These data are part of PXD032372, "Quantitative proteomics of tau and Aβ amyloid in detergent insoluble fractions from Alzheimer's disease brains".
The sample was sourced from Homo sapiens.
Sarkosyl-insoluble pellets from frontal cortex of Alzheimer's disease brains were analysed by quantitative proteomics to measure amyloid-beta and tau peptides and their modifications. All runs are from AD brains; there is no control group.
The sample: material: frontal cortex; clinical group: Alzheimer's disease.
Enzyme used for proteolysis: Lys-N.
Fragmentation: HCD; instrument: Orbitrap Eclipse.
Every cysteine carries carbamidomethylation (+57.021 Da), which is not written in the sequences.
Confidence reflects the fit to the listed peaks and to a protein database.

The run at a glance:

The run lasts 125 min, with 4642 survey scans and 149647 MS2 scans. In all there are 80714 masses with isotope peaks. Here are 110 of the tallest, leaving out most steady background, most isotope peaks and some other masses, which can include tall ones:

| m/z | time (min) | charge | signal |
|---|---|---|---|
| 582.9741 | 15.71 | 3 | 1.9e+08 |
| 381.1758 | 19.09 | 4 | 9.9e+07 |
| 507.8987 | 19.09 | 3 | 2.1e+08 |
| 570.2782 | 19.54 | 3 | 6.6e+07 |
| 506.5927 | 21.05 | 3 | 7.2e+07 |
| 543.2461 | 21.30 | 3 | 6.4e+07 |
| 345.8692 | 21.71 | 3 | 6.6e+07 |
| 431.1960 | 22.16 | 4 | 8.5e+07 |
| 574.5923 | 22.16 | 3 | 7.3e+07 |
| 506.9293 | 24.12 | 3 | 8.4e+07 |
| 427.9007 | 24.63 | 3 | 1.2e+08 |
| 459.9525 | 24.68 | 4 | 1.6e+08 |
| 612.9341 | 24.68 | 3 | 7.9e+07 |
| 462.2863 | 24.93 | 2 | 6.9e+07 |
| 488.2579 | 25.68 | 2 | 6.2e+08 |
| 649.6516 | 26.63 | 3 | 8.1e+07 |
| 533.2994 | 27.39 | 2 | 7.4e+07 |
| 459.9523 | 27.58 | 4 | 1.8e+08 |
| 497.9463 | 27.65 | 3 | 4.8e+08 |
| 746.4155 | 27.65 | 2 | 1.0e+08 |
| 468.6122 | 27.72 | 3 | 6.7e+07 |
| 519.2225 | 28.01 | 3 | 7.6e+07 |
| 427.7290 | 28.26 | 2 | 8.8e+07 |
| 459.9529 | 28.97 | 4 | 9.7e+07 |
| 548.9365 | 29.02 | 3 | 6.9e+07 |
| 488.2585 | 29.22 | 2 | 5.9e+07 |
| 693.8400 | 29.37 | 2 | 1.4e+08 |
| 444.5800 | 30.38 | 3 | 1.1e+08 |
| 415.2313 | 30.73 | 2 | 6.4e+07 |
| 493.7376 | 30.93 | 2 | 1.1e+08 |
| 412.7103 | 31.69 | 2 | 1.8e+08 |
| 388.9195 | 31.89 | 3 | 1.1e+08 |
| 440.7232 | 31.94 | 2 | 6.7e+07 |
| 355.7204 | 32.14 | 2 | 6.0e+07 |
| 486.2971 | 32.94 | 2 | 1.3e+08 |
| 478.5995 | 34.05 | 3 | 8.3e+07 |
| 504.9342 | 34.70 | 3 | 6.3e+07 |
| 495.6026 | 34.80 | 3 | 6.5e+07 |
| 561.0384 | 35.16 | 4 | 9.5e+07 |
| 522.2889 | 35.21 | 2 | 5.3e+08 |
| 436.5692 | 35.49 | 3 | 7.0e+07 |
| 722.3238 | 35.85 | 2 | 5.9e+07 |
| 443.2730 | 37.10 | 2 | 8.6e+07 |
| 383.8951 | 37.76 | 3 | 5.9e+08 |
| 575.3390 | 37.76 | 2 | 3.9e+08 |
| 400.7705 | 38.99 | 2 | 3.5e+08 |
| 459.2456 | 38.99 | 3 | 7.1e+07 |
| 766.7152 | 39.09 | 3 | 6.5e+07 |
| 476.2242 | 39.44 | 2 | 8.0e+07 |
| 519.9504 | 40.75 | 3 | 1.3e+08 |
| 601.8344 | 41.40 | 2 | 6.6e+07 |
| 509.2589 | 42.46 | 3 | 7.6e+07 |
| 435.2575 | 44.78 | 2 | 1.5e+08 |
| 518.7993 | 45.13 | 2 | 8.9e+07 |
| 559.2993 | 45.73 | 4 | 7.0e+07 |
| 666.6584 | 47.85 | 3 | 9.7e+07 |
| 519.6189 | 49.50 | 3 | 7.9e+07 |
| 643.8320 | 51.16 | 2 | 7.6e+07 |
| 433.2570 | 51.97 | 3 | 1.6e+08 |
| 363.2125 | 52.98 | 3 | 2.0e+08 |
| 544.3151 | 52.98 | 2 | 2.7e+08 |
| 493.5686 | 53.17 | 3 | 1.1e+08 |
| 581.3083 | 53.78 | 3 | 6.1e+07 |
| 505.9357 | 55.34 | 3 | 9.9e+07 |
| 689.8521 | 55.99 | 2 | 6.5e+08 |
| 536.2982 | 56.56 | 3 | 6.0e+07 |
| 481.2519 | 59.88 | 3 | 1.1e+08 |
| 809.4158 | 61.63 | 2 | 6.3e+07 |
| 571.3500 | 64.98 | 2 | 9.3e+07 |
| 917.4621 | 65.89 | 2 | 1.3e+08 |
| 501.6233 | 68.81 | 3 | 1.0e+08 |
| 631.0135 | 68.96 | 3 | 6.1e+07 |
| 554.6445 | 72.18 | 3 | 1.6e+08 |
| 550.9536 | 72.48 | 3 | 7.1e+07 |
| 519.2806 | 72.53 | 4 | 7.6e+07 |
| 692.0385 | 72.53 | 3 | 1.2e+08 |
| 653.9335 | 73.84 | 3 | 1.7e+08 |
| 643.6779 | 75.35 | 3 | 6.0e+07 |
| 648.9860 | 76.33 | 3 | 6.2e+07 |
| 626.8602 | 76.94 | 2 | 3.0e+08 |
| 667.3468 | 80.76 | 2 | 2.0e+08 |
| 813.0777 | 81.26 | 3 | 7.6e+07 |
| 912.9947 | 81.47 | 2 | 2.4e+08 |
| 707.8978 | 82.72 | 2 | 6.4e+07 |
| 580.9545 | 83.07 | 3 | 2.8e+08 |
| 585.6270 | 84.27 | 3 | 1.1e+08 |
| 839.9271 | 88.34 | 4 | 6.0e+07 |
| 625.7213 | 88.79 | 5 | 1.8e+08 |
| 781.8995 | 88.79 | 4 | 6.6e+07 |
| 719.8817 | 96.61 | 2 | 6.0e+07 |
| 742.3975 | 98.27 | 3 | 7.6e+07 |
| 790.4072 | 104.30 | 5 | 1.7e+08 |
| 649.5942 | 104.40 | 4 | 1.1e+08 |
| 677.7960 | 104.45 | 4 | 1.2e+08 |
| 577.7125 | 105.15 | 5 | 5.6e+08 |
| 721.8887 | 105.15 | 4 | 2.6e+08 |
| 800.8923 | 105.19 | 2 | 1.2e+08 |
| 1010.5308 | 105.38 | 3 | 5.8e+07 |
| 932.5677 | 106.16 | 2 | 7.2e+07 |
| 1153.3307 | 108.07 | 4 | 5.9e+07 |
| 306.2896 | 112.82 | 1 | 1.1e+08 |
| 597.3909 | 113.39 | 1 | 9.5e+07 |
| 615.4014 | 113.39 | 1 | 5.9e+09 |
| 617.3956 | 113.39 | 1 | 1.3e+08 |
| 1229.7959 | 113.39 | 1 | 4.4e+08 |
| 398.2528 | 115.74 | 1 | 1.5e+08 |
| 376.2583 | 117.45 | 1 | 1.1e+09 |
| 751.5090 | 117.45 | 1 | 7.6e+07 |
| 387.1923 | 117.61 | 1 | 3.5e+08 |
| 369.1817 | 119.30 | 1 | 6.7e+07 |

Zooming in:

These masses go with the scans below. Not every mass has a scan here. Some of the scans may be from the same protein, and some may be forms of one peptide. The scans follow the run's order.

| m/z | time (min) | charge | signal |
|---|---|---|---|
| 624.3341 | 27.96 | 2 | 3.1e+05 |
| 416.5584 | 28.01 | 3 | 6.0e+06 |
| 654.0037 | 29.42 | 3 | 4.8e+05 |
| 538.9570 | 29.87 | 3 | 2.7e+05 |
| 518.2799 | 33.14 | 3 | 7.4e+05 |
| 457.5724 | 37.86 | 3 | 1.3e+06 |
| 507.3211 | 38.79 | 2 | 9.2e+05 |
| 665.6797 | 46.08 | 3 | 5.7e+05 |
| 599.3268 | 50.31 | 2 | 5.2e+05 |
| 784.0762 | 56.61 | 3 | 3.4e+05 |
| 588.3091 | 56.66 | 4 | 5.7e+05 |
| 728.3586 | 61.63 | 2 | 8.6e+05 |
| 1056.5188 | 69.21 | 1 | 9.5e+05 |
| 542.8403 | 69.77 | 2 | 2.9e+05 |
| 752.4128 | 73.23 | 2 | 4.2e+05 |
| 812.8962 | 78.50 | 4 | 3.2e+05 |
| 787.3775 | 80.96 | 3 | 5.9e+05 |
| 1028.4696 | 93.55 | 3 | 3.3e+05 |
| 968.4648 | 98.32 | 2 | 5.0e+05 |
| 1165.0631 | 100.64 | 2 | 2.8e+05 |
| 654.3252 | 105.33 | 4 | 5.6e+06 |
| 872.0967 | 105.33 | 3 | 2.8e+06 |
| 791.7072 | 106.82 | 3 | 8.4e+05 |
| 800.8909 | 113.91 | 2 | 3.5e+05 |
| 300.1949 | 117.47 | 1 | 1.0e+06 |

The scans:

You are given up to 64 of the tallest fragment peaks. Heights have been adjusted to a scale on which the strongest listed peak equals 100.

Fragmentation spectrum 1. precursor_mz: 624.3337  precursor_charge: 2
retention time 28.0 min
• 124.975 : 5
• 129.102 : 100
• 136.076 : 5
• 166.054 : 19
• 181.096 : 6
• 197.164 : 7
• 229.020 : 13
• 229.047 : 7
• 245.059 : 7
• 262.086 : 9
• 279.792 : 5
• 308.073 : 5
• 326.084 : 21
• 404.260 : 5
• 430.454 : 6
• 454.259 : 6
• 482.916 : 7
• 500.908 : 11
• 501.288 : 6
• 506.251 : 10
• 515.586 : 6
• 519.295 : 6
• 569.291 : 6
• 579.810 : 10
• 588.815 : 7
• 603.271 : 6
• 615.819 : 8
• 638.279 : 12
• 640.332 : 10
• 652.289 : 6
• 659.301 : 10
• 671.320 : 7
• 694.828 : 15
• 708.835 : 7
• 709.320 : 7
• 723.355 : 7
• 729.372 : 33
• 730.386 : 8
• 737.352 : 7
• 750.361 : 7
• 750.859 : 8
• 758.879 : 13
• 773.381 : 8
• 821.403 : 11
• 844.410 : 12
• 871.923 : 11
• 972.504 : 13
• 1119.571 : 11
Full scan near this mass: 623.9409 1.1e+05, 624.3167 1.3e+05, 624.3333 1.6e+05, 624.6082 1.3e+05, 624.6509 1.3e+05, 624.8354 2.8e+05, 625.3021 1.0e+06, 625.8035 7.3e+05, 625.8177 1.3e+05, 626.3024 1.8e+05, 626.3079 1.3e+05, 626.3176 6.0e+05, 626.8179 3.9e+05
Assigned peaks:
| m/z | ion |
|---|---|
| 729.372 | y7 |
| 844.410 | y8 +D |
| 972.504 | y9 +K |
| 1119.571 | y10 +F |
| 404.260 | b3 +KFK |
| 519.295 | b4 +D |
| 579.810 | b10++ |
| 501.288 | b4-H2O |
| 615.819 | parent-NH3++ |
Top candidate: KFKDPLKDGEA (confidence 99%)
From: V-type proton ATPase catalytic subunit A (ATP6V1A, P38606)

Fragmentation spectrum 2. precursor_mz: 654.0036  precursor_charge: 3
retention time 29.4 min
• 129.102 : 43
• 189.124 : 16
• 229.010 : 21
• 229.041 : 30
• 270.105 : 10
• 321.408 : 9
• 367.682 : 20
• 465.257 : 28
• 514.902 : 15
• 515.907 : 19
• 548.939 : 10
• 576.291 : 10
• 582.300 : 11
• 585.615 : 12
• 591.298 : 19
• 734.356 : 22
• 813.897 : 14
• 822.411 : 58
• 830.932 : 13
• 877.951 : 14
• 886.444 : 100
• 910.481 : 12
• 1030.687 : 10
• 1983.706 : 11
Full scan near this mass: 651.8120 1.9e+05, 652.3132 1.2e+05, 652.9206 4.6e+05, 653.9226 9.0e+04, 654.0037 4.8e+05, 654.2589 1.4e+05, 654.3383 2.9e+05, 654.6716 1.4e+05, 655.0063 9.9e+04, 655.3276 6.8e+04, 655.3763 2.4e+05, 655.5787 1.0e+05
Assigned peaks:
| m/z | ion |
|---|---|
| 189.124 | y2 +VA |
| 465.257 | b5 |
| 734.356 | b8 +PGD |
| 367.682 | b8++ |
| 822.411 | b16++ |
| 886.444 | b17++ +Q |
| 813.897 | b16-NH3++ |
Top candidate: KAAGHPGDPESQQRLAQVA (confidence 60%)
From: Talin-1 (TLN1, Q9Y490), if the peptide is right

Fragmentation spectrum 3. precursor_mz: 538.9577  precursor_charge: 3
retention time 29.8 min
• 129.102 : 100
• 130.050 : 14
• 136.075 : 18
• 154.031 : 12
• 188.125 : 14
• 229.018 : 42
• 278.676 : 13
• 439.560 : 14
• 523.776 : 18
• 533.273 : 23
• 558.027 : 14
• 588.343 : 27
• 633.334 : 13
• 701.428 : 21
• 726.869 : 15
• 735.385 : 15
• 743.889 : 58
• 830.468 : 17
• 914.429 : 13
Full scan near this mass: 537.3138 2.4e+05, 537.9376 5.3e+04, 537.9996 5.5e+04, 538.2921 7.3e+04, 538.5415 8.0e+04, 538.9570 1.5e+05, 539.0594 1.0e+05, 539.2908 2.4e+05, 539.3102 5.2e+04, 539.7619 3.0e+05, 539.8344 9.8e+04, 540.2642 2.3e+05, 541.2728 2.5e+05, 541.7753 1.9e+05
Assigned peaks:
| m/z | ion |
|---|---|
| 588.343 | y5 |
| 701.428 | y6 +I |
| 830.468 | y7 +E |
| 914.429 | b7 |
| 633.334 | b10-NH3++ |
| 533.273 | parent-NH3+++ |
Top candidate: KNREQEEIVRLNS (confidence 90%)
From: Intersectin-2 (ITSN2, Q9NZM3)

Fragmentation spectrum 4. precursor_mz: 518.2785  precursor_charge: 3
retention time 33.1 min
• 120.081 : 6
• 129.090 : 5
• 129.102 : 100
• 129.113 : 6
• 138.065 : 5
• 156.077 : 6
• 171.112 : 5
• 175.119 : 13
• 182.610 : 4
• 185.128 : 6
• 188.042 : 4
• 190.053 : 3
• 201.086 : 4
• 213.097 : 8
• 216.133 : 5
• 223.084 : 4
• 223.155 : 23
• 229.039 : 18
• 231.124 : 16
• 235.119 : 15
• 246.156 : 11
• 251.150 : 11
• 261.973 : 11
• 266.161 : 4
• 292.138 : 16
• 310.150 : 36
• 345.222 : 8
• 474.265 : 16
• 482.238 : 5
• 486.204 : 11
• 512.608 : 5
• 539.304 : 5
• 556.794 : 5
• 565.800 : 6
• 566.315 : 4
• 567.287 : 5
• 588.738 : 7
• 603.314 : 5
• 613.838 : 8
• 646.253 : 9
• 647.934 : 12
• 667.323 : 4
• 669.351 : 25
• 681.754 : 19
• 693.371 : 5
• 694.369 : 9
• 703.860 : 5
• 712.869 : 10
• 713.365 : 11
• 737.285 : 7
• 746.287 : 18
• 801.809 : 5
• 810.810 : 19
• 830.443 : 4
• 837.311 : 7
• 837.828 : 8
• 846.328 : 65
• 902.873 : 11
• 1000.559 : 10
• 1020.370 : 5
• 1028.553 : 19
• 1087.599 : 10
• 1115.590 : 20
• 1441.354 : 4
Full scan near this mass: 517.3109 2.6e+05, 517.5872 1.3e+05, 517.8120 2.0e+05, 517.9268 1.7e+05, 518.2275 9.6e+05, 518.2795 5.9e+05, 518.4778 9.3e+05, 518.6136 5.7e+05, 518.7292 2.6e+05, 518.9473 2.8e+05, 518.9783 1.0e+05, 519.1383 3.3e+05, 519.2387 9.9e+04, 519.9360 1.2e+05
Assigned peaks:
| m/z | ion |
|---|---|
| 213.097 | y2 +HG |
| 310.150 | y3 +P |
| 669.351 | y12++ |
| 712.869 | y13++ +S |
| 216.133 | b2 +KS |
| 565.800 | b10++ |
| 292.138 | y3-H2O |
| 703.860 | y13-H2O++ |
| 556.794 | b10-H2O++ |
| 512.608 | parent-NH3+++ |
| 120.081 | F immonium |
| 129.113 | R immonium |
| 713.365 | y13++ M+1 |
Top candidate: KSPSRPFQTTIPHG (confidence 90%)
From: Syntaxin-binding protein 5-like (STXBP5L, Q9Y2K9)

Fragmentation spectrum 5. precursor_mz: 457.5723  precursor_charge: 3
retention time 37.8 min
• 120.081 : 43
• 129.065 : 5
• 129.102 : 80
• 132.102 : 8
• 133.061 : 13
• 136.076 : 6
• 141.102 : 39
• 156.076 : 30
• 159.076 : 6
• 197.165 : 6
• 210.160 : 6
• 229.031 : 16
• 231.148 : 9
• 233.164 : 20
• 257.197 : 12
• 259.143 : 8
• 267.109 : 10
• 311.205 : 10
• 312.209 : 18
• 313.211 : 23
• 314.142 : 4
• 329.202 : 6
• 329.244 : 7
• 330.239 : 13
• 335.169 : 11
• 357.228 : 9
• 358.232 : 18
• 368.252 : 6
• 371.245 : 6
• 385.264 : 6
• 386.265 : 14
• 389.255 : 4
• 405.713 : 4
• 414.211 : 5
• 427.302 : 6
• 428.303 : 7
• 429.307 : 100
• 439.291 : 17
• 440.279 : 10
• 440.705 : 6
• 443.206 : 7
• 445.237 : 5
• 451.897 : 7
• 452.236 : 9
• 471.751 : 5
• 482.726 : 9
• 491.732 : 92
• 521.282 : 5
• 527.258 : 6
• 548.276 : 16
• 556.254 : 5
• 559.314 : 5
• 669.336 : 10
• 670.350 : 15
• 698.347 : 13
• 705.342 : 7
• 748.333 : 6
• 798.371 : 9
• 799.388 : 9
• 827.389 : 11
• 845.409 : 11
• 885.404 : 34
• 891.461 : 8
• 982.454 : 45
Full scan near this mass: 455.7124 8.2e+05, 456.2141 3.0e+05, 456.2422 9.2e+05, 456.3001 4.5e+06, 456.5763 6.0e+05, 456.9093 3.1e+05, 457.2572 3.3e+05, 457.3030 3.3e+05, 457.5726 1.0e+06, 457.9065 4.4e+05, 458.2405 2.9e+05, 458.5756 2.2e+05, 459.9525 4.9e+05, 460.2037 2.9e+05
Assigned peaks:
| m/z | ion |
|---|---|
| 156.076 | y1 +H |
| 556.254 | y4 +RDE |
| 669.336 | y5 +L |
| 335.169 | y5++ |
| 798.371 | y6 +E |
| 885.404 | y7 +S |
| 443.206 | y7++ |
| 982.454 | y8 +P |
| 491.732 | y8++ |
| 548.276 | y9++ +L |
| 389.255 | b3 +KFL |
| 267.109 | y2-H2O |
| 482.726 | y8-H2O++ |
| 259.143 | b2-NH3 |
| 371.245 | b3-H2O |
| 451.897 | parent-NH3+++ |
| 698.347 | int PSELRD |
| 120.081 | F immonium |
Top candidate: KFLPSELRDEH (confidence 99%)
From: Talin-1 (TLN1, Q9Y490)

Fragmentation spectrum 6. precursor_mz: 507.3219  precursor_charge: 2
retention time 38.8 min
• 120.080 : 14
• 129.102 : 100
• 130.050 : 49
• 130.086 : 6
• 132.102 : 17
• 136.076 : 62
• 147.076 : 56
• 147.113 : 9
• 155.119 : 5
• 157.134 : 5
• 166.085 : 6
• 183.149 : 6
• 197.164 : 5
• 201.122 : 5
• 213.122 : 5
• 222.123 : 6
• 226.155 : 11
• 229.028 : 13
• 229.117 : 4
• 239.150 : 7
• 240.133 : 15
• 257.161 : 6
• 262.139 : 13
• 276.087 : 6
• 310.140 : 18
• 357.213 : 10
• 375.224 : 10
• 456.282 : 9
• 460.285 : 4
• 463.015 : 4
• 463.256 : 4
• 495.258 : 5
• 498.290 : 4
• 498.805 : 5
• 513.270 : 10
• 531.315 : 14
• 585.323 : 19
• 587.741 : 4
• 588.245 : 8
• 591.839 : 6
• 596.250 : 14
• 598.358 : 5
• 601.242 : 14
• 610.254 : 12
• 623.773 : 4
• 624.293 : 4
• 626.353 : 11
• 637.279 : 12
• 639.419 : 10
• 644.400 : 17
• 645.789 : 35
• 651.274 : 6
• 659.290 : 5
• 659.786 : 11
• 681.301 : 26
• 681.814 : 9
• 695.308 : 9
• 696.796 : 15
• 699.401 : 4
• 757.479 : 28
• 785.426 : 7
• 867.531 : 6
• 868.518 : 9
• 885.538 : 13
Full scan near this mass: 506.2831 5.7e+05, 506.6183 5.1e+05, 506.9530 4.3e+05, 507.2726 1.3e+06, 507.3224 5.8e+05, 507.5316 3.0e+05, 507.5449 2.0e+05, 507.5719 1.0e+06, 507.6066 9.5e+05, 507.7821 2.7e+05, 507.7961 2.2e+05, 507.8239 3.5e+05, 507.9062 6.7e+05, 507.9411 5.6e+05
Assigned peaks:
| m/z | ion |
|---|---|
| 147.113 | y1 +K |
| 262.139 | y2 +D |
| 375.224 | y3 +I |
| 531.315 | y5 +GV |
| 644.400 | y6 +L |
| 757.479 | y7 +I |
| 885.538 | y8 +Q |
| 257.161 | b2 +KQ |
| 639.419 | b6 |
| 867.531 | b8 +ID |
| 129.102 | y1-H2O |
| 130.086 | y1-NH3 |
| 357.213 | y3-H2O |
| 456.282 | y4-H2O |
| 868.518 | y8-NH3 |
| 239.150 | b2-H2O |
| 240.133 | b2-NH3 |
| 498.805 | parent-NH3++ |
Top candidate: KQILGVIDK (confidence 99%)
From: Caprin-1 (CAPRIN1, Q14444)

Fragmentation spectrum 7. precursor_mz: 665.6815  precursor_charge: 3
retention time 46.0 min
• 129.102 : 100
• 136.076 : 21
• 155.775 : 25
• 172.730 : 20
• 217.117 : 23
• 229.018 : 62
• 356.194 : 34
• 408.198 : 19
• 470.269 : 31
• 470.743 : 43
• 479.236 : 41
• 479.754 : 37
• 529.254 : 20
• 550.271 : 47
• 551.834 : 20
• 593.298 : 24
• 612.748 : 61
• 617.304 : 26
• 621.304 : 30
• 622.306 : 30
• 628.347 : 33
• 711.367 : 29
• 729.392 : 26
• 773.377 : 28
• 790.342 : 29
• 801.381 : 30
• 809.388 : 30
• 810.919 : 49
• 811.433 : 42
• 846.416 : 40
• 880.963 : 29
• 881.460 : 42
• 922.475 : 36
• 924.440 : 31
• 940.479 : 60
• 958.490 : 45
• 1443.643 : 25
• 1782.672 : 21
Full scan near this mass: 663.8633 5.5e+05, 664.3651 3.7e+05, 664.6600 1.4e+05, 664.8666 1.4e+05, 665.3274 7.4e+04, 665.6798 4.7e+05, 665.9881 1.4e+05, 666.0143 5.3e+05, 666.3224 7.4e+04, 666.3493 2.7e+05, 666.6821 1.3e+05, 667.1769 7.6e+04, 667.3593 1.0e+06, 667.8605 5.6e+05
Assigned peaks:
| m/z | ion |
|---|---|
| 217.117 | y2 +TP |
| 924.440 | y10 |
| 470.269 | b5 |
| 628.347 | b7 +SA |
| 729.392 | b8 +T |
| 958.490 | b10 +QT |
| 479.754 | b10++ |
| 810.919 | b17++ |
| 940.479 | b20++ +AST |
| 711.367 | b8-H2O |
| 356.194 | b8-H2O++ |
| 470.743 | b10-H2O++ |
| 880.963 | b19-H2O++ |
| 881.460 | b19-NH3++ |
| 408.198 | int AAQH |
Top candidate: KQAAASATQTIAAAQHAASTP (confidence 90%)
From: Talin-1 (TLN1, Q9Y490)

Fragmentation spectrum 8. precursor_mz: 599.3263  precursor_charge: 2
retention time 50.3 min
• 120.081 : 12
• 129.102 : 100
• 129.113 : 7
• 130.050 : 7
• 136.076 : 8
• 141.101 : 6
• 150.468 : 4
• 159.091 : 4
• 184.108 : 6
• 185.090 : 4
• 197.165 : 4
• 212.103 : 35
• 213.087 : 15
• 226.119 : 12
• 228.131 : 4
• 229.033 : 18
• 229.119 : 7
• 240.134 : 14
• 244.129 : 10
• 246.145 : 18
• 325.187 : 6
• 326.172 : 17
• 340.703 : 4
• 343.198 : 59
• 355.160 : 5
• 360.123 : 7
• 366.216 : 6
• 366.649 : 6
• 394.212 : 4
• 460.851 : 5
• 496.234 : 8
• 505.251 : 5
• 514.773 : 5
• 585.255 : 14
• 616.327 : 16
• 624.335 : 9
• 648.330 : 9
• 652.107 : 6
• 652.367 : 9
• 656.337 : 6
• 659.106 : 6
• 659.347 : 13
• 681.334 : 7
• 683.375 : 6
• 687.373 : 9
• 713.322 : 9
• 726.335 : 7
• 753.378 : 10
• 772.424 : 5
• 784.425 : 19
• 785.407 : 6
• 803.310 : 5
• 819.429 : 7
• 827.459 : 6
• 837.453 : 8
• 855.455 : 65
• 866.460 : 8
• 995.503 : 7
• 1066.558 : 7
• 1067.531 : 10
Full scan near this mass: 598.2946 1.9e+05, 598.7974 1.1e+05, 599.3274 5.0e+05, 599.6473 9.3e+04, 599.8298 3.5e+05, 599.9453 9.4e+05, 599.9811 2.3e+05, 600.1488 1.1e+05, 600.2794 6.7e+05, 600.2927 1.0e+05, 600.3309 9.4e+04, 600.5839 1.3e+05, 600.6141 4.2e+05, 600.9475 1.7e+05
Assigned peaks:
| m/z | ion |
|---|---|
| 246.145 | y2 +NL |
| 343.198 | y3 +P |
| 616.327 | b6 |
| 784.425 | b8 +PA |
| 855.455 | b9 +A |
| 1066.558 | b11 +PN |
| 229.119 | y2-NH3 |
| 325.187 | y3-H2O |
| 326.172 | y3-NH3 |
| 837.453 | b9-H2O |
| 827.459 | a9 |
| 240.134 | int PAA |
| 355.160 | int DPAA |
Top candidate: KALSTDPAAPNL (confidence 90%)
From: Talin-1 (TLN1, Q9Y490)

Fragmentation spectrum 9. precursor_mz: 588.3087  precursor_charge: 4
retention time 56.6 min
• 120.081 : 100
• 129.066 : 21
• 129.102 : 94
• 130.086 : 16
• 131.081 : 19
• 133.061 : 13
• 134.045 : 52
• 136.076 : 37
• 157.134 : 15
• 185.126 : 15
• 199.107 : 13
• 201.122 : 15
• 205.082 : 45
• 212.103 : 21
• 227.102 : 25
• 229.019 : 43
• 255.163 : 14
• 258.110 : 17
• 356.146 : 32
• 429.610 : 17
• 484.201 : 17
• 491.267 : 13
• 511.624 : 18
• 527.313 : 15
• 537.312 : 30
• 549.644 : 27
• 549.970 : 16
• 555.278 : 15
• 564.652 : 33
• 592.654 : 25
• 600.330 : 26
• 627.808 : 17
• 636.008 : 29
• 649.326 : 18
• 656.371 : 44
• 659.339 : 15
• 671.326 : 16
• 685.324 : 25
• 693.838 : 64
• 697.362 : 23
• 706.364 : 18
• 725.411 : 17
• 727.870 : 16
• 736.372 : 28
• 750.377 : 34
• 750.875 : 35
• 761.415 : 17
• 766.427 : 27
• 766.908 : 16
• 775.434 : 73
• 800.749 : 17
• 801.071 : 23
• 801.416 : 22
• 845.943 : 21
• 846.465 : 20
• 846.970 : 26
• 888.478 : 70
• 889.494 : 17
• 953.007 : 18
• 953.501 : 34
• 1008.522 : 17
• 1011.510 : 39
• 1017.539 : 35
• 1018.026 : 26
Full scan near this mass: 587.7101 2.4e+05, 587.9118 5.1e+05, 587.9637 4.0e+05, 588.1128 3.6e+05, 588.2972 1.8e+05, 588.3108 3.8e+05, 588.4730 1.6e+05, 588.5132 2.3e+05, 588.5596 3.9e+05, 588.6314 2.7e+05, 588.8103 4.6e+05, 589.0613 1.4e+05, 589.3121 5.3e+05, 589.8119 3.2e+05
Assigned peaks:
| m/z | ion |
|---|---|
| 134.045 | y1 +D |
| 205.082 | y2 +A |
| 656.371 | b5 |
| 1011.510 | b8 +PEE |
| 775.434 | b13++ |
| 549.644 | b14+++ +P |
| 888.478 | b15++ +E |
| 592.654 | b15+++ |
| 953.007 | b16++ +E |
| 255.163 | b4-H2O++ |
| 766.427 | b13-H2O++ |
| 766.908 | b13-NH3++ |
| 1008.522 | b17-NH3++ |
| 356.146 | int EEP |
| 484.201 | int PEEQ |
| 953.501 | b16++ M+1 |
Top candidate: KRLEEPEEPKVLTPEEQLAD (confidence 90%)
From: Eukaryotic translation initiation factor 3 subunit J (EIF3J, O75822)

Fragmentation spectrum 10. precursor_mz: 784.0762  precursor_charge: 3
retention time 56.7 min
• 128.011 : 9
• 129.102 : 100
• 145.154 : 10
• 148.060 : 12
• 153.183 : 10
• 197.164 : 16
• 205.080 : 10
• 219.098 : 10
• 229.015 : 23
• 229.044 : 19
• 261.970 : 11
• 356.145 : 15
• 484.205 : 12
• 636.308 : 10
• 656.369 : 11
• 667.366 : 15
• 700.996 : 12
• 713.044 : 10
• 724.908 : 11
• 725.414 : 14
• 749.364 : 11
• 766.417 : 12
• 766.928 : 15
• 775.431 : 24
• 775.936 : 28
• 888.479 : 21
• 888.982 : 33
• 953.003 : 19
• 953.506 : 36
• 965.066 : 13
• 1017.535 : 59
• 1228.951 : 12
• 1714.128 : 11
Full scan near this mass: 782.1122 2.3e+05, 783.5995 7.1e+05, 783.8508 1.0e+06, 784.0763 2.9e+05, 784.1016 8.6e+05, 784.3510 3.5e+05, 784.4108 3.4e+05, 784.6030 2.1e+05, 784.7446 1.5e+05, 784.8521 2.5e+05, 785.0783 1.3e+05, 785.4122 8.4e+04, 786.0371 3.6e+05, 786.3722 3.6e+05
The same neutral mass as scan 9, at another charge and at about the same time. Recurring here: scan 9's b5, b13++, b15++, b16++ and y2.
Assigned peaks:
| m/z | ion |
|---|---|
| 205.080 | y2 +AD |
| 656.369 | b5 |
| 724.908 | b12++ |
| 775.431 | b13++ +T |
| 888.479 | b15++ +PE |
| 953.003 | b16++ +E |
| 766.417 | b13-H2O++ |
| 766.928 | b13-NH3++ |
| 725.414 | b12++ M+1 |
| 775.936 | b13++ M+1 |
| 888.982 | b15++ M+1 |
| 953.506 | b16++ M+1 |
Top candidate: KRLEEPEEPKVLTPEEQLAD (confidence 90%)
From: Eukaryotic translation initiation factor 3 subunit J (EIF3J, O75822)

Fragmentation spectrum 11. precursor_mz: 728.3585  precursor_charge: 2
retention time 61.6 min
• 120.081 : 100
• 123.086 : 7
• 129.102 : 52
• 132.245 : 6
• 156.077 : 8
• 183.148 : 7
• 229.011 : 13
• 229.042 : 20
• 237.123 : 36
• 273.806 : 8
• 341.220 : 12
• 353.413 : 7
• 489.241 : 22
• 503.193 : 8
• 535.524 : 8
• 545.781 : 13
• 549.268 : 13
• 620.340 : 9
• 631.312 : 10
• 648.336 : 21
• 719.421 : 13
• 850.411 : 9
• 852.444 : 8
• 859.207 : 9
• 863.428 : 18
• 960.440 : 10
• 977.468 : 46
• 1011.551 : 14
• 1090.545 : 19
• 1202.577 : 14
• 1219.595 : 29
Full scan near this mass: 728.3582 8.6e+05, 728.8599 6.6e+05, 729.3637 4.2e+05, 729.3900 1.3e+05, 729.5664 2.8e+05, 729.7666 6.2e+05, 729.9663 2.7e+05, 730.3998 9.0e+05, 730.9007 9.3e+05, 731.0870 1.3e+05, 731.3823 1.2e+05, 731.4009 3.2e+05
Assigned peaks:
| m/z | ion |
|---|---|
| 237.123 | y2 +FA |
| 549.268 | b4 |
| 648.336 | b5 +V |
| 863.428 | b7 +TN |
| 977.468 | b8 +N |
| 489.241 | b8++ |
| 1090.545 | b9 +L |
| 545.781 | b9++ |
| 1219.595 | b10 +E |
| 631.312 | b5-NH3 |
| 960.440 | b8-NH3 |
| 1202.577 | b10-NH3 |
| 620.340 | a5 |
| 120.081 | F immonium |
Top candidate: KYQEVTNNLEFA (confidence 99%)
From: Caprin-1 (CAPRIN1, Q14444)

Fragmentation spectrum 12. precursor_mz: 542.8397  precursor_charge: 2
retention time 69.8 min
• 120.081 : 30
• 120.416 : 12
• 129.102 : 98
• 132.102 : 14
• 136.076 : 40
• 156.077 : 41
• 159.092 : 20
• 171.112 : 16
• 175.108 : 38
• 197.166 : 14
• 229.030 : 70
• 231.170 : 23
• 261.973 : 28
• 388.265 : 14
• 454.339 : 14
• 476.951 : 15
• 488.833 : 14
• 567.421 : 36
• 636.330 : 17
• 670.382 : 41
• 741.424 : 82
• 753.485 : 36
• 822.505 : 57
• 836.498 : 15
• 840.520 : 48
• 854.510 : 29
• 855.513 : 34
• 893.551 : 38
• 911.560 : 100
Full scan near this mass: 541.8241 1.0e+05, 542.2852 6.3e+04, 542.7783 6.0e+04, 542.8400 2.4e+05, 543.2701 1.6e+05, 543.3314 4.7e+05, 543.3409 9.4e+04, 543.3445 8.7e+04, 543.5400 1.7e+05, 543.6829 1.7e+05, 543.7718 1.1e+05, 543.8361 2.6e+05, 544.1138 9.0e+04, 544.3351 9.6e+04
Assigned peaks:
| m/z | ion |
|---|---|
| 132.102 | y1 +L |
| 231.170 | y2 +V |
| 670.382 | b8 |
| 741.424 | b9 +A |
| 854.510 | b10 +L |
| 836.498 | b10-H2O |
Top candidate: KAVASAAAALVL (confidence 90%)
From: Talin-1 (TLN1, Q9Y490)

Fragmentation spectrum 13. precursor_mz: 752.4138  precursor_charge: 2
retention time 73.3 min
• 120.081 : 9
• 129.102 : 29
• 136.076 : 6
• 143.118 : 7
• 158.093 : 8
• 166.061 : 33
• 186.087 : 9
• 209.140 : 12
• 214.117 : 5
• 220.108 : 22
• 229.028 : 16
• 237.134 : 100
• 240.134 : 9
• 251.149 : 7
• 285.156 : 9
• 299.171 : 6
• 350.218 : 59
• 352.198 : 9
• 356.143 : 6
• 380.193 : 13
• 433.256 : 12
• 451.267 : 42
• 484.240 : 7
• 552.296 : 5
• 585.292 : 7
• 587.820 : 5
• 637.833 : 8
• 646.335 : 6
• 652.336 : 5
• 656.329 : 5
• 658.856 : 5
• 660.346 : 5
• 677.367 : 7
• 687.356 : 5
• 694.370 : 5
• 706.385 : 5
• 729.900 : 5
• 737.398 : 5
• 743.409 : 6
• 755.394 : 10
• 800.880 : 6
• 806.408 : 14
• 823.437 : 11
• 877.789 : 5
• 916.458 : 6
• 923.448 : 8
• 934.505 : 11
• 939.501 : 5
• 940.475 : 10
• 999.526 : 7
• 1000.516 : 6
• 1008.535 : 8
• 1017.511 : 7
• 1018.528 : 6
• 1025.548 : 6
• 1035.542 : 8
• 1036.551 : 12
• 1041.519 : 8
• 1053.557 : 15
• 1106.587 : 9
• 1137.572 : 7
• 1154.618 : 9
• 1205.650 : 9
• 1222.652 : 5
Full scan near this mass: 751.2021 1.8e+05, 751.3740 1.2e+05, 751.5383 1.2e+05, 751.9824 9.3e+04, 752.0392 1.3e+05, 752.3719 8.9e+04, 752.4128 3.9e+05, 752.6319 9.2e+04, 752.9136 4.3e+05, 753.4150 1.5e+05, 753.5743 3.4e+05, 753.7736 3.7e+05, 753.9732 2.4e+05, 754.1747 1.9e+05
Assigned peaks:
| m/z | ion |
|---|---|
| 755.394 | y7 |
| 637.833 | y11++ |
| 1035.542 | b9 |
| 251.149 | y2-H2O |
| 451.267 | y4-H2O |
| 737.398 | y7-H2O |
| 1018.528 | b9-NH3 |
| 743.409 | parent-H2O++ |
| 136.076 | Y immonium |
Top candidate: KTLKDYNTALSLH (confidence 35%)
From: RNA-binding protein 12B (RBM12B, Q8IXT5), if the peptide is right

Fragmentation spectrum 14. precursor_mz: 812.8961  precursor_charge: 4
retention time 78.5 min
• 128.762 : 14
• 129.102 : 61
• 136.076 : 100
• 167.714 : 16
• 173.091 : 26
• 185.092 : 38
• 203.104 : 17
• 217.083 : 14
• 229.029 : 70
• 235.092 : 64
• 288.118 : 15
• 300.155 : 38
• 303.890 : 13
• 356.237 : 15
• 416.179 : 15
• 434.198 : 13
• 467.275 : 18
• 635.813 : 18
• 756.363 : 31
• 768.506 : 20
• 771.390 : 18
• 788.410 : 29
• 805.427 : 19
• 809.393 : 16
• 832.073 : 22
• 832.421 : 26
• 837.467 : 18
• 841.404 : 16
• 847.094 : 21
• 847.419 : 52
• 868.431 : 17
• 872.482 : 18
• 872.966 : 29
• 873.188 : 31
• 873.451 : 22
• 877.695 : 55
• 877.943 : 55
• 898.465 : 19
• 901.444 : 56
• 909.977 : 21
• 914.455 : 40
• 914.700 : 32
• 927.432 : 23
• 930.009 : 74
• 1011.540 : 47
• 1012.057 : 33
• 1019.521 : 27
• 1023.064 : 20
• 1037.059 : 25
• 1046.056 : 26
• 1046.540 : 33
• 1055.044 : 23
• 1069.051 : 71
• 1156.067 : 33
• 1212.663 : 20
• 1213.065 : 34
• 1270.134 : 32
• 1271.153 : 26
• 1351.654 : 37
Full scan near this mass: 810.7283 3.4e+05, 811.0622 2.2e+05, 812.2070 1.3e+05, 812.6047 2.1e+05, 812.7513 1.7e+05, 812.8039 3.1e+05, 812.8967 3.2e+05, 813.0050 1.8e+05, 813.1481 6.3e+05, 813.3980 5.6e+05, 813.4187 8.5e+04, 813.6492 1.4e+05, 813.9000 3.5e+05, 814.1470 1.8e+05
Assigned peaks:
| m/z | ion |
|---|---|
| 235.092 | y2 +TD |
| 356.237 | b3 +KRA |
| 872.482 | b15++ |
| 930.009 | b16++ +D |
| 1011.540 | b17++ +Y |
| 1156.067 | b19++ +CE |
| 1270.134 | b21++ +NN |
| 847.094 | b21+++ |
| 1351.654 | b22++ +Y |
| 901.444 | b22+++ |
| 217.083 | y2-H2O |
| 288.118 | y3-H2O |
| 416.179 | y4-H2O |
| 136.076 | Y immonium |
Top candidate: KRALIESYQNLTRVADYCENNYIQATD (confidence 90%)
From: Abl interactor 1 (ABI1, Q8IZP0)

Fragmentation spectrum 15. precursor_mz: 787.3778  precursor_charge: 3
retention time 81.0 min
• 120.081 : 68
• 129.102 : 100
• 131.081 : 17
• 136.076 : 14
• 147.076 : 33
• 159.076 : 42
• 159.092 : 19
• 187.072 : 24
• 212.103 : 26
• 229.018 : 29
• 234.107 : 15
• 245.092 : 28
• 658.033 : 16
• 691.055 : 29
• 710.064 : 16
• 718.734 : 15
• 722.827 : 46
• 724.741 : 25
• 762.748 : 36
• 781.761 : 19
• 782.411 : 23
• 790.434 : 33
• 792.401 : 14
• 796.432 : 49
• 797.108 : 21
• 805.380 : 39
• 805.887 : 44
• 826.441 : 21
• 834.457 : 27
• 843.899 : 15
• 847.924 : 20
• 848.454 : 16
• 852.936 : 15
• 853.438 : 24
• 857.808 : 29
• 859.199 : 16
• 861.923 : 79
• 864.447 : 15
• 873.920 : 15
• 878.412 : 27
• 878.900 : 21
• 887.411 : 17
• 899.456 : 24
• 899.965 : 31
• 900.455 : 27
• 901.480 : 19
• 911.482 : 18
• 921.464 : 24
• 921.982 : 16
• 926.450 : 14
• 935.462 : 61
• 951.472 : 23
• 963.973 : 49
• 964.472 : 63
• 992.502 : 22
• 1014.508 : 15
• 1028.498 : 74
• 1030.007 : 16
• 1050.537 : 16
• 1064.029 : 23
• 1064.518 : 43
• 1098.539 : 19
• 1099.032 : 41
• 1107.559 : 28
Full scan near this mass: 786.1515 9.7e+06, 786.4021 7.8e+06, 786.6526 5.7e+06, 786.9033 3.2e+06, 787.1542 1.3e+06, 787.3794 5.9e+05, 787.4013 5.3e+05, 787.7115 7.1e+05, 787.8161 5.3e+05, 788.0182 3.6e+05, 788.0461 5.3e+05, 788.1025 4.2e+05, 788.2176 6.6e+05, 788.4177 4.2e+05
Assigned peaks:
| m/z | ion |
|---|---|
| 147.076 | y2 +AG |
| 234.107 | y3 +S |
| 805.380 | b15++ |
| 861.923 | b16++ +L |
| 935.462 | b17++ +F |
| 963.973 | b18++ +G |
| 1028.498 | b19++ +E |
| 1064.029 | b20++ +A |
| 852.936 | b16-H2O++ |
| 926.450 | b17-H2O++ |
| 1098.539 | b21-H2O++ |
| 1099.032 | b21-NH3++ |
| 120.081 | F immonium |
| 805.887 | b15++ M+1 |
| 853.438 | b16-H2O++ M+1 |
| 964.472 | b18++ M+1 |
Top candidate: KGLFGGSGQTFDREELFGEASAG (confidence 90%)
From: Syntaxin-binding protein 5-like (STXBP5L, Q9Y2K9)

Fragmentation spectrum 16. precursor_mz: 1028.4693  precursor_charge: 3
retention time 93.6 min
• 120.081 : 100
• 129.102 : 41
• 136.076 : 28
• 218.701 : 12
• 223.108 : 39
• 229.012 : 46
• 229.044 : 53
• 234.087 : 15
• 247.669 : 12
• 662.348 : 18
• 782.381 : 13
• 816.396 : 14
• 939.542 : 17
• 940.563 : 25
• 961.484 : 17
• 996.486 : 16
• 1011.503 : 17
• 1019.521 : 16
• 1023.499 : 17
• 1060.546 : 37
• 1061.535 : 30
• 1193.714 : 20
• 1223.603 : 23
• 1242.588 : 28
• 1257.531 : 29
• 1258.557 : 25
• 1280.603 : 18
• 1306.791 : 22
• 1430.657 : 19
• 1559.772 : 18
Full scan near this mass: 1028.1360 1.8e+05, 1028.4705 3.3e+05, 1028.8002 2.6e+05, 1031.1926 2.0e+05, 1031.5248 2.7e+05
Assigned peaks:
| m/z | ion |
|---|---|
| 223.108 | y2 +FG |
| 1257.531 | y11 |
| 662.348 | b6 |
| 961.484 | b9 +NNA |
| 1060.546 | b10 +V |
| 1223.603 | b11 +Y |
| 1280.603 | b12 +G |
| 120.081 | F immonium |
| 136.076 | Y immonium |
Top candidate: KETFGVNNAVYGIDAMNPSSRDDFTEFG isolated at M+2 (confidence 85%)
From: Eukaryotic translation initiation factor 3 subunit J (EIF3J, O75822)

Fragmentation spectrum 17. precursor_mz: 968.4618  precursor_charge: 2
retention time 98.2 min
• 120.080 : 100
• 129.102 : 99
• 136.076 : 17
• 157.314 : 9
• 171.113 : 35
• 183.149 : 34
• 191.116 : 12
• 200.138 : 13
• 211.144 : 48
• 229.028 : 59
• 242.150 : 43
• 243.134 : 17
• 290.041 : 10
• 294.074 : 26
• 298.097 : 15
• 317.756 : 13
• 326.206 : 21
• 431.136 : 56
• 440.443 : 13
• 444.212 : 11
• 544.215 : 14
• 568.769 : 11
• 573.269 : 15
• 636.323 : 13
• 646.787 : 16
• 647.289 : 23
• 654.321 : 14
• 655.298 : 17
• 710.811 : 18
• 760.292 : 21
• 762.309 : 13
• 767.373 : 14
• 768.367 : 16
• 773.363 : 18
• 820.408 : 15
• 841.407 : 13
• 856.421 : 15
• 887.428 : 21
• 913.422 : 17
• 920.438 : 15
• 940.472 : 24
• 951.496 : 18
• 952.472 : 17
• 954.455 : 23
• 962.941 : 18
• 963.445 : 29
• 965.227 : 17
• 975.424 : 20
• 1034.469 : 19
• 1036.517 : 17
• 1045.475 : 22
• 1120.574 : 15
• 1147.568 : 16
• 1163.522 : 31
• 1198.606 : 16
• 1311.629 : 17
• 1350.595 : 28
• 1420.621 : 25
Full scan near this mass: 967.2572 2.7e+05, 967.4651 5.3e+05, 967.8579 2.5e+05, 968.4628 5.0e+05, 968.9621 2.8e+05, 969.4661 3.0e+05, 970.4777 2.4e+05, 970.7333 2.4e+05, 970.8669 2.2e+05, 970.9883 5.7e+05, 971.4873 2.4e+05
Assigned peaks:
| m/z | ion |
|---|---|
| 444.212 | b4 |
| 773.363 | b7 +ESL |
| 1034.469 | b9 +NF |
| 1163.522 | b10 +E |
| 646.787 | b11++ +E |
| 1420.621 | b12 +Q |
| 710.811 | b12++ |
| 573.269 | b10-H2O++ |
| 120.080 | F immonium |
| 647.289 | b11++ M+1 |
Top candidate: KEADESLNFEEQILEAA (confidence 90%)
From: Talin-1 (TLN1, Q9Y490)

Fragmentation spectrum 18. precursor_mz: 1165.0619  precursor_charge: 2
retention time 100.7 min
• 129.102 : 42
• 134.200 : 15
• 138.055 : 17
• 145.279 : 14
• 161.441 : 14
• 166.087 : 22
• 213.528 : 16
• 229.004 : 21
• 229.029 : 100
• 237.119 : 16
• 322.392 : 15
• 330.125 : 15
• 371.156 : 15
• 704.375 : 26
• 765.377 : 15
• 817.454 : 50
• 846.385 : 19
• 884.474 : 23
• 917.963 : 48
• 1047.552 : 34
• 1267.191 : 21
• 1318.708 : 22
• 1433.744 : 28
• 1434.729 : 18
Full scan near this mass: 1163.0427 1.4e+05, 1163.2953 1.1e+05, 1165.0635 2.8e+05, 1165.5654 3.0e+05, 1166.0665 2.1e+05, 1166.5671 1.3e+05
Assigned peaks:
| m/z | ion |
|---|---|
| 166.087 | y1 +F |
| 237.119 | y2 +A |
| 704.375 | b6 |
| 817.454 | b7 +I |
| 1047.552 | b9 +ET |
| 1318.708 | b12 +SAL |
| 1433.744 | b13 +D |
| 917.963 | b17++ |
Top candidate: KNNLSFIETSALDSTNVEEAF (confidence 90%)
From: Ras-related protein Rab-11B (RAB11B, Q15907)

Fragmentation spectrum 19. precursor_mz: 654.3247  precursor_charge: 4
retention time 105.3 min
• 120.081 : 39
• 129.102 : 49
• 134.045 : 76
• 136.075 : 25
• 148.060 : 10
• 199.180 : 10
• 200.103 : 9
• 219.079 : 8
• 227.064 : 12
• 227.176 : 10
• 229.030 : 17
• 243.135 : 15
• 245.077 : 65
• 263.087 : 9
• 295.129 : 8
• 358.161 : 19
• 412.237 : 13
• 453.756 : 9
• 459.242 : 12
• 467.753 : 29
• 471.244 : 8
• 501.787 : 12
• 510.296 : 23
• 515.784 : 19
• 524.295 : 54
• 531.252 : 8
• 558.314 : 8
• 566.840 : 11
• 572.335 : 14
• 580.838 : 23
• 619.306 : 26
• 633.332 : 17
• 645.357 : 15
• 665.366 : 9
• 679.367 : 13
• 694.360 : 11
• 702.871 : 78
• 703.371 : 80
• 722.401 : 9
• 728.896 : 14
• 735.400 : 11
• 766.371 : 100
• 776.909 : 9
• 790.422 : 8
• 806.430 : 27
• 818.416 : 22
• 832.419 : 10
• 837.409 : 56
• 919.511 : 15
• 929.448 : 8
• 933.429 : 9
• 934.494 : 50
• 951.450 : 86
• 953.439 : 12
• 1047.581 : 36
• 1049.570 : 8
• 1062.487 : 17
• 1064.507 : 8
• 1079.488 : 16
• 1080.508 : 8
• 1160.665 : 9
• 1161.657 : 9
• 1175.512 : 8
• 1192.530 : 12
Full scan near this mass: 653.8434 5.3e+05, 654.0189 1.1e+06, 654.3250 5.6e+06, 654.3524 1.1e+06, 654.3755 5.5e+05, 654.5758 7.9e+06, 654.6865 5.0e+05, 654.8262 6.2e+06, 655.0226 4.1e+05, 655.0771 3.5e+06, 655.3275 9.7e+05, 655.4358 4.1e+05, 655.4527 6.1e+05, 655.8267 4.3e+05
Assigned peaks:
| m/z | ion |
|---|---|
| 134.045 | y1 +D |
| 263.087 | y2 +E |
| 619.306 | y5 +RSL |
| 766.371 | y6 +F |
| 837.409 | y7 +A |
| 951.450 | y8 +N |
| 1079.488 | y18++ |
| 572.335 | b5 |
| 735.400 | b6 +Y |
| 934.494 | b8 +AQ |
| 467.753 | b8++ |
| 1047.581 | b9 +L |
| 524.295 | b9++ |
| 1160.665 | b10 +L |
| 580.838 | b10++ |
| 645.357 | b11++ +E |
| 702.871 | b12++ +D |
| 832.419 | b14++ +MQ |
| 245.077 | y2-H2O |
| 358.161 | y3-H2O |
| 1062.487 | y9-NH3 |
| 531.252 | y9-H2O++ |
| 1192.530 | y10-H2O |
| 459.242 | b8-NH3++ |
| 515.784 | b9-NH3++ |
| 694.360 | b12-NH3++ |
| 199.180 | int LL-CO |
| 200.103 | int AQ |
| 227.176 | int LL |
| 243.135 | int LE |
| 471.244 | int LLED |
| 120.081 | F immonium |
| 136.075 | Y immonium |
| 703.371 | b12++ M+1 |
Top candidate: KIKSDYAQLLEDMQNAFRSLED (confidence 99%)
From: V-type proton ATPase catalytic subunit A (ATP6V1A, P38606)

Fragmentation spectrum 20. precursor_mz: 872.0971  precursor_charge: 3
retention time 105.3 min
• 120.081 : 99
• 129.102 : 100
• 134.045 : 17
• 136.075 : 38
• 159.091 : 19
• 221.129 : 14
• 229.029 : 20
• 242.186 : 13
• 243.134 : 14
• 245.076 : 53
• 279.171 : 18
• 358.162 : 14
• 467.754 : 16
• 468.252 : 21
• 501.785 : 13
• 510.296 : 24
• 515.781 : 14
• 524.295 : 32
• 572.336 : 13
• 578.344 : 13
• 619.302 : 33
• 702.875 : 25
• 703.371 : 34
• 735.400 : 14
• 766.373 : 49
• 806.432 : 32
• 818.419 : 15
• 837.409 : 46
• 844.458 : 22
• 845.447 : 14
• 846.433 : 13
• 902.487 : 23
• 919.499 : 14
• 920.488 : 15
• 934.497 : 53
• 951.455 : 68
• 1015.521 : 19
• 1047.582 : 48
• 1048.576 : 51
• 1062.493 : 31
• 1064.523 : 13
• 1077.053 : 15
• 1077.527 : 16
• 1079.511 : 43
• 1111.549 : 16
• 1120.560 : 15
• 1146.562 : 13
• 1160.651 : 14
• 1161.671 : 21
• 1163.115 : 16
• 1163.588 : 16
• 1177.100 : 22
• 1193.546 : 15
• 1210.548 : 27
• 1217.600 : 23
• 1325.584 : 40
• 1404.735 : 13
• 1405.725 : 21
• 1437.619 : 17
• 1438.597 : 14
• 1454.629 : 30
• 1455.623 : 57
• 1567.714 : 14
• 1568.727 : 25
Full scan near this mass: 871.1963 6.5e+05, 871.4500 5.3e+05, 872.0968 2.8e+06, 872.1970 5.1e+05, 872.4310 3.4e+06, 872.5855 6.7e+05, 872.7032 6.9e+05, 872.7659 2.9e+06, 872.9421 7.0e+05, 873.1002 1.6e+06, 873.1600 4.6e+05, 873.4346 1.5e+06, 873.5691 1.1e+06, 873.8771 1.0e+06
Same neutral mass as scan 19, at another charge and at about the same time. Recurring here: scan 19's b9++, b10, b12++, y1, y5, y6, y7 and y8.
Assigned peaks:
| m/z | ion |
|---|---|
| 134.045 | y1 +D |
| 619.302 | y5 |
| 766.373 | y6 +F |
| 837.409 | y7 +A |
| 951.455 | y8 +N |
| 1079.511 | y9 +Q |
| 1210.548 | y10 +M |
| 1325.584 | y11 +D |
| 1454.629 | y12 +E |
| 1567.714 | y13 +L |
| 242.186 | b2 +KI |
| 572.336 | b5 +KSD |
| 735.400 | b6 +Y |
| 806.432 | b7 +A |
| 934.497 | b8 +Q |
| 467.754 | b8++ |
| 1047.582 | b9 +L |
| 524.295 | b9++ |
| 1160.651 | b10 +L |
| 1404.735 | b12 +ED |
| 702.875 | b12++ |
| 245.076 | y2-H2O |
| 358.162 | y3-H2O |
| 1062.493 | y9-NH3 |
| 1193.546 | y10-NH3 |
| 1437.619 | y12-NH3 |
| 515.781 | b9-NH3++ |
| 1111.549 | b19-NH3++ |
| 243.134 | int LE |
| 120.081 | F immonium |
| 136.075 | Y immonium |
| 703.371 | b12++ M+1 |
| 1568.727 | y13 M+1 |
Top candidate: KIKSDYAQLLEDMQNAFRSLED (confidence 99%)
From: V-type proton ATPase catalytic subunit A (ATP6V1A, P38606)

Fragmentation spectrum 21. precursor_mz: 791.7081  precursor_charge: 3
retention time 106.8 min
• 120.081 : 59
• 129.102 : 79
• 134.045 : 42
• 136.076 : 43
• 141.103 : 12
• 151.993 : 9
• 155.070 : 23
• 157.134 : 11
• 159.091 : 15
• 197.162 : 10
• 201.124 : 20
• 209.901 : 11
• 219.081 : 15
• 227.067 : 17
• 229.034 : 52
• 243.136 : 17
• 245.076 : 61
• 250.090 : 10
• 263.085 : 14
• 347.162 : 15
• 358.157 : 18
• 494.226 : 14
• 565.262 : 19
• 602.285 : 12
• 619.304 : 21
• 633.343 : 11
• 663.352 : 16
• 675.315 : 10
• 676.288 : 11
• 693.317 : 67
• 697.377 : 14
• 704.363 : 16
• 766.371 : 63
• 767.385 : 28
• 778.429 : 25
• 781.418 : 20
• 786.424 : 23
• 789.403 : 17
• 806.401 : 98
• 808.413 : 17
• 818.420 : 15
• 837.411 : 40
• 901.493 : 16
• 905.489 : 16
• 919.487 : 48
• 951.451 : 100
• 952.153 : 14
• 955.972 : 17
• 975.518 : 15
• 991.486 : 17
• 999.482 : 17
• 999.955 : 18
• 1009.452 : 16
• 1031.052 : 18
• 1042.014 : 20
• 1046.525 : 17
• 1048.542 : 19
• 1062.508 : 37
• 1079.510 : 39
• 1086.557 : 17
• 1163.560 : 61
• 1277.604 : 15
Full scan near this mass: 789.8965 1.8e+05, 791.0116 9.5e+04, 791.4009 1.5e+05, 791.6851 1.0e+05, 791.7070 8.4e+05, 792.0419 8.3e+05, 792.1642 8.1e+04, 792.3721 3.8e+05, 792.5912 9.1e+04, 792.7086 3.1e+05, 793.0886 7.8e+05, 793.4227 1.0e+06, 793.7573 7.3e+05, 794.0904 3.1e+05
Against scan 20, the neutral mass is about 241.17 Da lighter. Recurring here: that scan's y1, y5, y6, y7, y8 and y9. Shifted by that mass, divided by the ion's charge: scan 20's b6 to 494.226 (b4 here), b7 to 565.262 (b5 here), b8 to 693.317 (b6 here), b8++ to 347.162 (b6++ here), b9 to 806.401 (b7 here).
Assigned peaks:
| m/z | ion |
|---|---|
| 134.045 | y1 +D |
| 263.085 | y2 +E |
| 619.304 | y5 +RSL |
| 766.371 | y6 +F |
| 837.411 | y7 +A |
| 951.451 | y8 +N |
| 1079.510 | y9 +Q |
| 494.226 | b4 |
| 565.262 | b5 +A |
| 693.317 | b6 +Q |
| 347.162 | b6++ |
| 806.401 | b7 +L |
| 919.487 | b8 +L |
| 1048.542 | b9 +E |
| 1163.560 | b10 +D |
| 955.972 | b16++ |
| 999.482 | b17++ +S |
| 245.076 | y2-H2O |
| 358.157 | y3-H2O |
| 602.285 | y5-NH3 |
| 675.315 | b6-H2O |
| 676.288 | b6-NH3 |
| 201.124 | int SL |
| 243.136 | int LE |
| 120.081 | F immonium |
| 136.076 | Y immonium |
Top candidate: KSDYAQLLEDMQNAFRSLED (confidence 99%)
From: V-type proton ATPase catalytic subunit A (ATP6V1A, P38606)

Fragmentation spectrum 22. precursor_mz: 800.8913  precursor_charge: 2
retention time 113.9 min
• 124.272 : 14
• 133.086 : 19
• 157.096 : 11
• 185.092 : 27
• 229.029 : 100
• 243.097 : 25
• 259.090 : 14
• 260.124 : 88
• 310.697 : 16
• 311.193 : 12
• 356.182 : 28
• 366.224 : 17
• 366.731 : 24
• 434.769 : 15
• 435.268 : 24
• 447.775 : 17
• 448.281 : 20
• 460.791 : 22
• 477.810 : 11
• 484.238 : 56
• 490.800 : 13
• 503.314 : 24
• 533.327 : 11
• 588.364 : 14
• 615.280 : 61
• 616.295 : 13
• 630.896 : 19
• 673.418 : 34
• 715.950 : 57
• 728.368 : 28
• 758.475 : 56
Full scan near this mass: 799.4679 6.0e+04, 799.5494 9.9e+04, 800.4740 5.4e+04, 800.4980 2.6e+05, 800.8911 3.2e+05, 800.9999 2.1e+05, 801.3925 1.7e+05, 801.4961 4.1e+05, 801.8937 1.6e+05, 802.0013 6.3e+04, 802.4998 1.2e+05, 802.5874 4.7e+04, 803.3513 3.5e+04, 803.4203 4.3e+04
Assigned peaks:
| m/z | ion |
|---|---|
| 260.124 | y3 +PSG |
| 243.097 | b2 +(ac)-AE |
| 356.182 | b3 +L |
| 484.238 | b4 +Q |
| 615.280 | b5 +M |
| 728.368 | b6 +L |
Top candidate: (ac)-AELQMLLEEEIPSG (confidence 90%)
From: Abl interactor 1 (ABI1, Q8IZP0)

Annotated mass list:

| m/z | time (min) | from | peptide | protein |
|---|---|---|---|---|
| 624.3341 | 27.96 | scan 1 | KFKDPLKDGEA | ATP6V1A |
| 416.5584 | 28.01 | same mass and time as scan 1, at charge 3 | KFKDPLKDGEA | ATP6V1A |
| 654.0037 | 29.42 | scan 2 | KAAGHPGDPESQQRLAQVA (uncertain) | TLN1, if the peptide is right |
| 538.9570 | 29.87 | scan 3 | KNREQEEIVRLNS | ITSN2 |
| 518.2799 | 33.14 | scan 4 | KSPSRPFQTTIPHG | STXBP5L |
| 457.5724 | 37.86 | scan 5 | KFLPSELRDEH | TLN1 |
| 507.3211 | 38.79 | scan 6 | KQILGVIDK | CAPRIN1 |
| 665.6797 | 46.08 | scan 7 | KQAAASATQTIAAAQHAASTP | TLN1 |
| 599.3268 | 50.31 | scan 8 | KALSTDPAAPNL | TLN1 |
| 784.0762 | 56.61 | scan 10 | KRLEEPEEPKVLTPEEQLAD | EIF3J |
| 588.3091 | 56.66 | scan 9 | KRLEEPEEPKVLTPEEQLAD | EIF3J |
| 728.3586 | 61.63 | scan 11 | KYQEVTNNLEFA | CAPRIN1 |
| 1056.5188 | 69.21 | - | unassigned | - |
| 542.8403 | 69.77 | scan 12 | KAVASAAAALVL | TLN1 |
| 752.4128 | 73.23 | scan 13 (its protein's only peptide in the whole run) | KTLKDYNTALSLH (only a guess) | RBM12B, if the peptide is right (rests on one peptide) |
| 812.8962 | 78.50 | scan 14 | KRALIESYQNLTRVADYCENNYIQATD | ABI1 |
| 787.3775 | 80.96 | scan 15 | KGLFGGSGQTFDREELFGEASAG | STXBP5L |
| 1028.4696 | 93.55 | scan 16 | KETFGVNNAVYGIDAMNPSSRDDFTEFG isolated at M+2 | EIF3J |
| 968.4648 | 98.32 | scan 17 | KEADESLNFEEQILEAA | TLN1 |
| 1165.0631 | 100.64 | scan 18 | KNNLSFIETSALDSTNVEEAF | RAB11B |
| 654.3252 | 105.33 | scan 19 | KIKSDYAQLLEDMQNAFRSLED | ATP6V1A |
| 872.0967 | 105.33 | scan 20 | KIKSDYAQLLEDMQNAFRSLED | ATP6V1A |
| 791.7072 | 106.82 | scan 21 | KSDYAQLLEDMQNAFRSLED | ATP6V1A |
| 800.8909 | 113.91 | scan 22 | (ac)-AELQMLLEEEIPSG | ABI1 |
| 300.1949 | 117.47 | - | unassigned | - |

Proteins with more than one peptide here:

- Scans 1, 19, 20 and 21: 3 peptides of V-type proton ATPase catalytic subunit A (ATP6V1A, P38606). These scans cover residues 585-617 of its 617 residues.
- Scans 4 and 15: 2 peptides of Syntaxin-binding protein 5-like (STXBP5L, Q9Y2K9). These scans cover residues 280-293 and 1084-1106 of its 1186 residues.
- Scans 5, 7, 8, 12 and 17: 5 peptides of Talin-1 (TLN1, Q9Y490). These scans cover residues 673-684, 922-942, 1320-1331, 2333-2349 and 2531-2541 of its 2541 residues. Scan 2 may belong here too.
- Scans 6 and 11: 2 peptides of Caprin-1 (CAPRIN1, Q14444). These scans cover residues 55-63 and 98-109 of its 709 residues.
- Scans 9, 10 and 16: 2 peptides of Eukaryotic translation initiation factor 3 subunit J (EIF3J, O75822). These scans cover residues 97-116 and 133-160 of its 258 residues.
- Scans 14 and 22: 2 peptides of Abl interactor 1 (ABI1, Q8IZP0). These scans cover residues 2-42 of its 508 residues.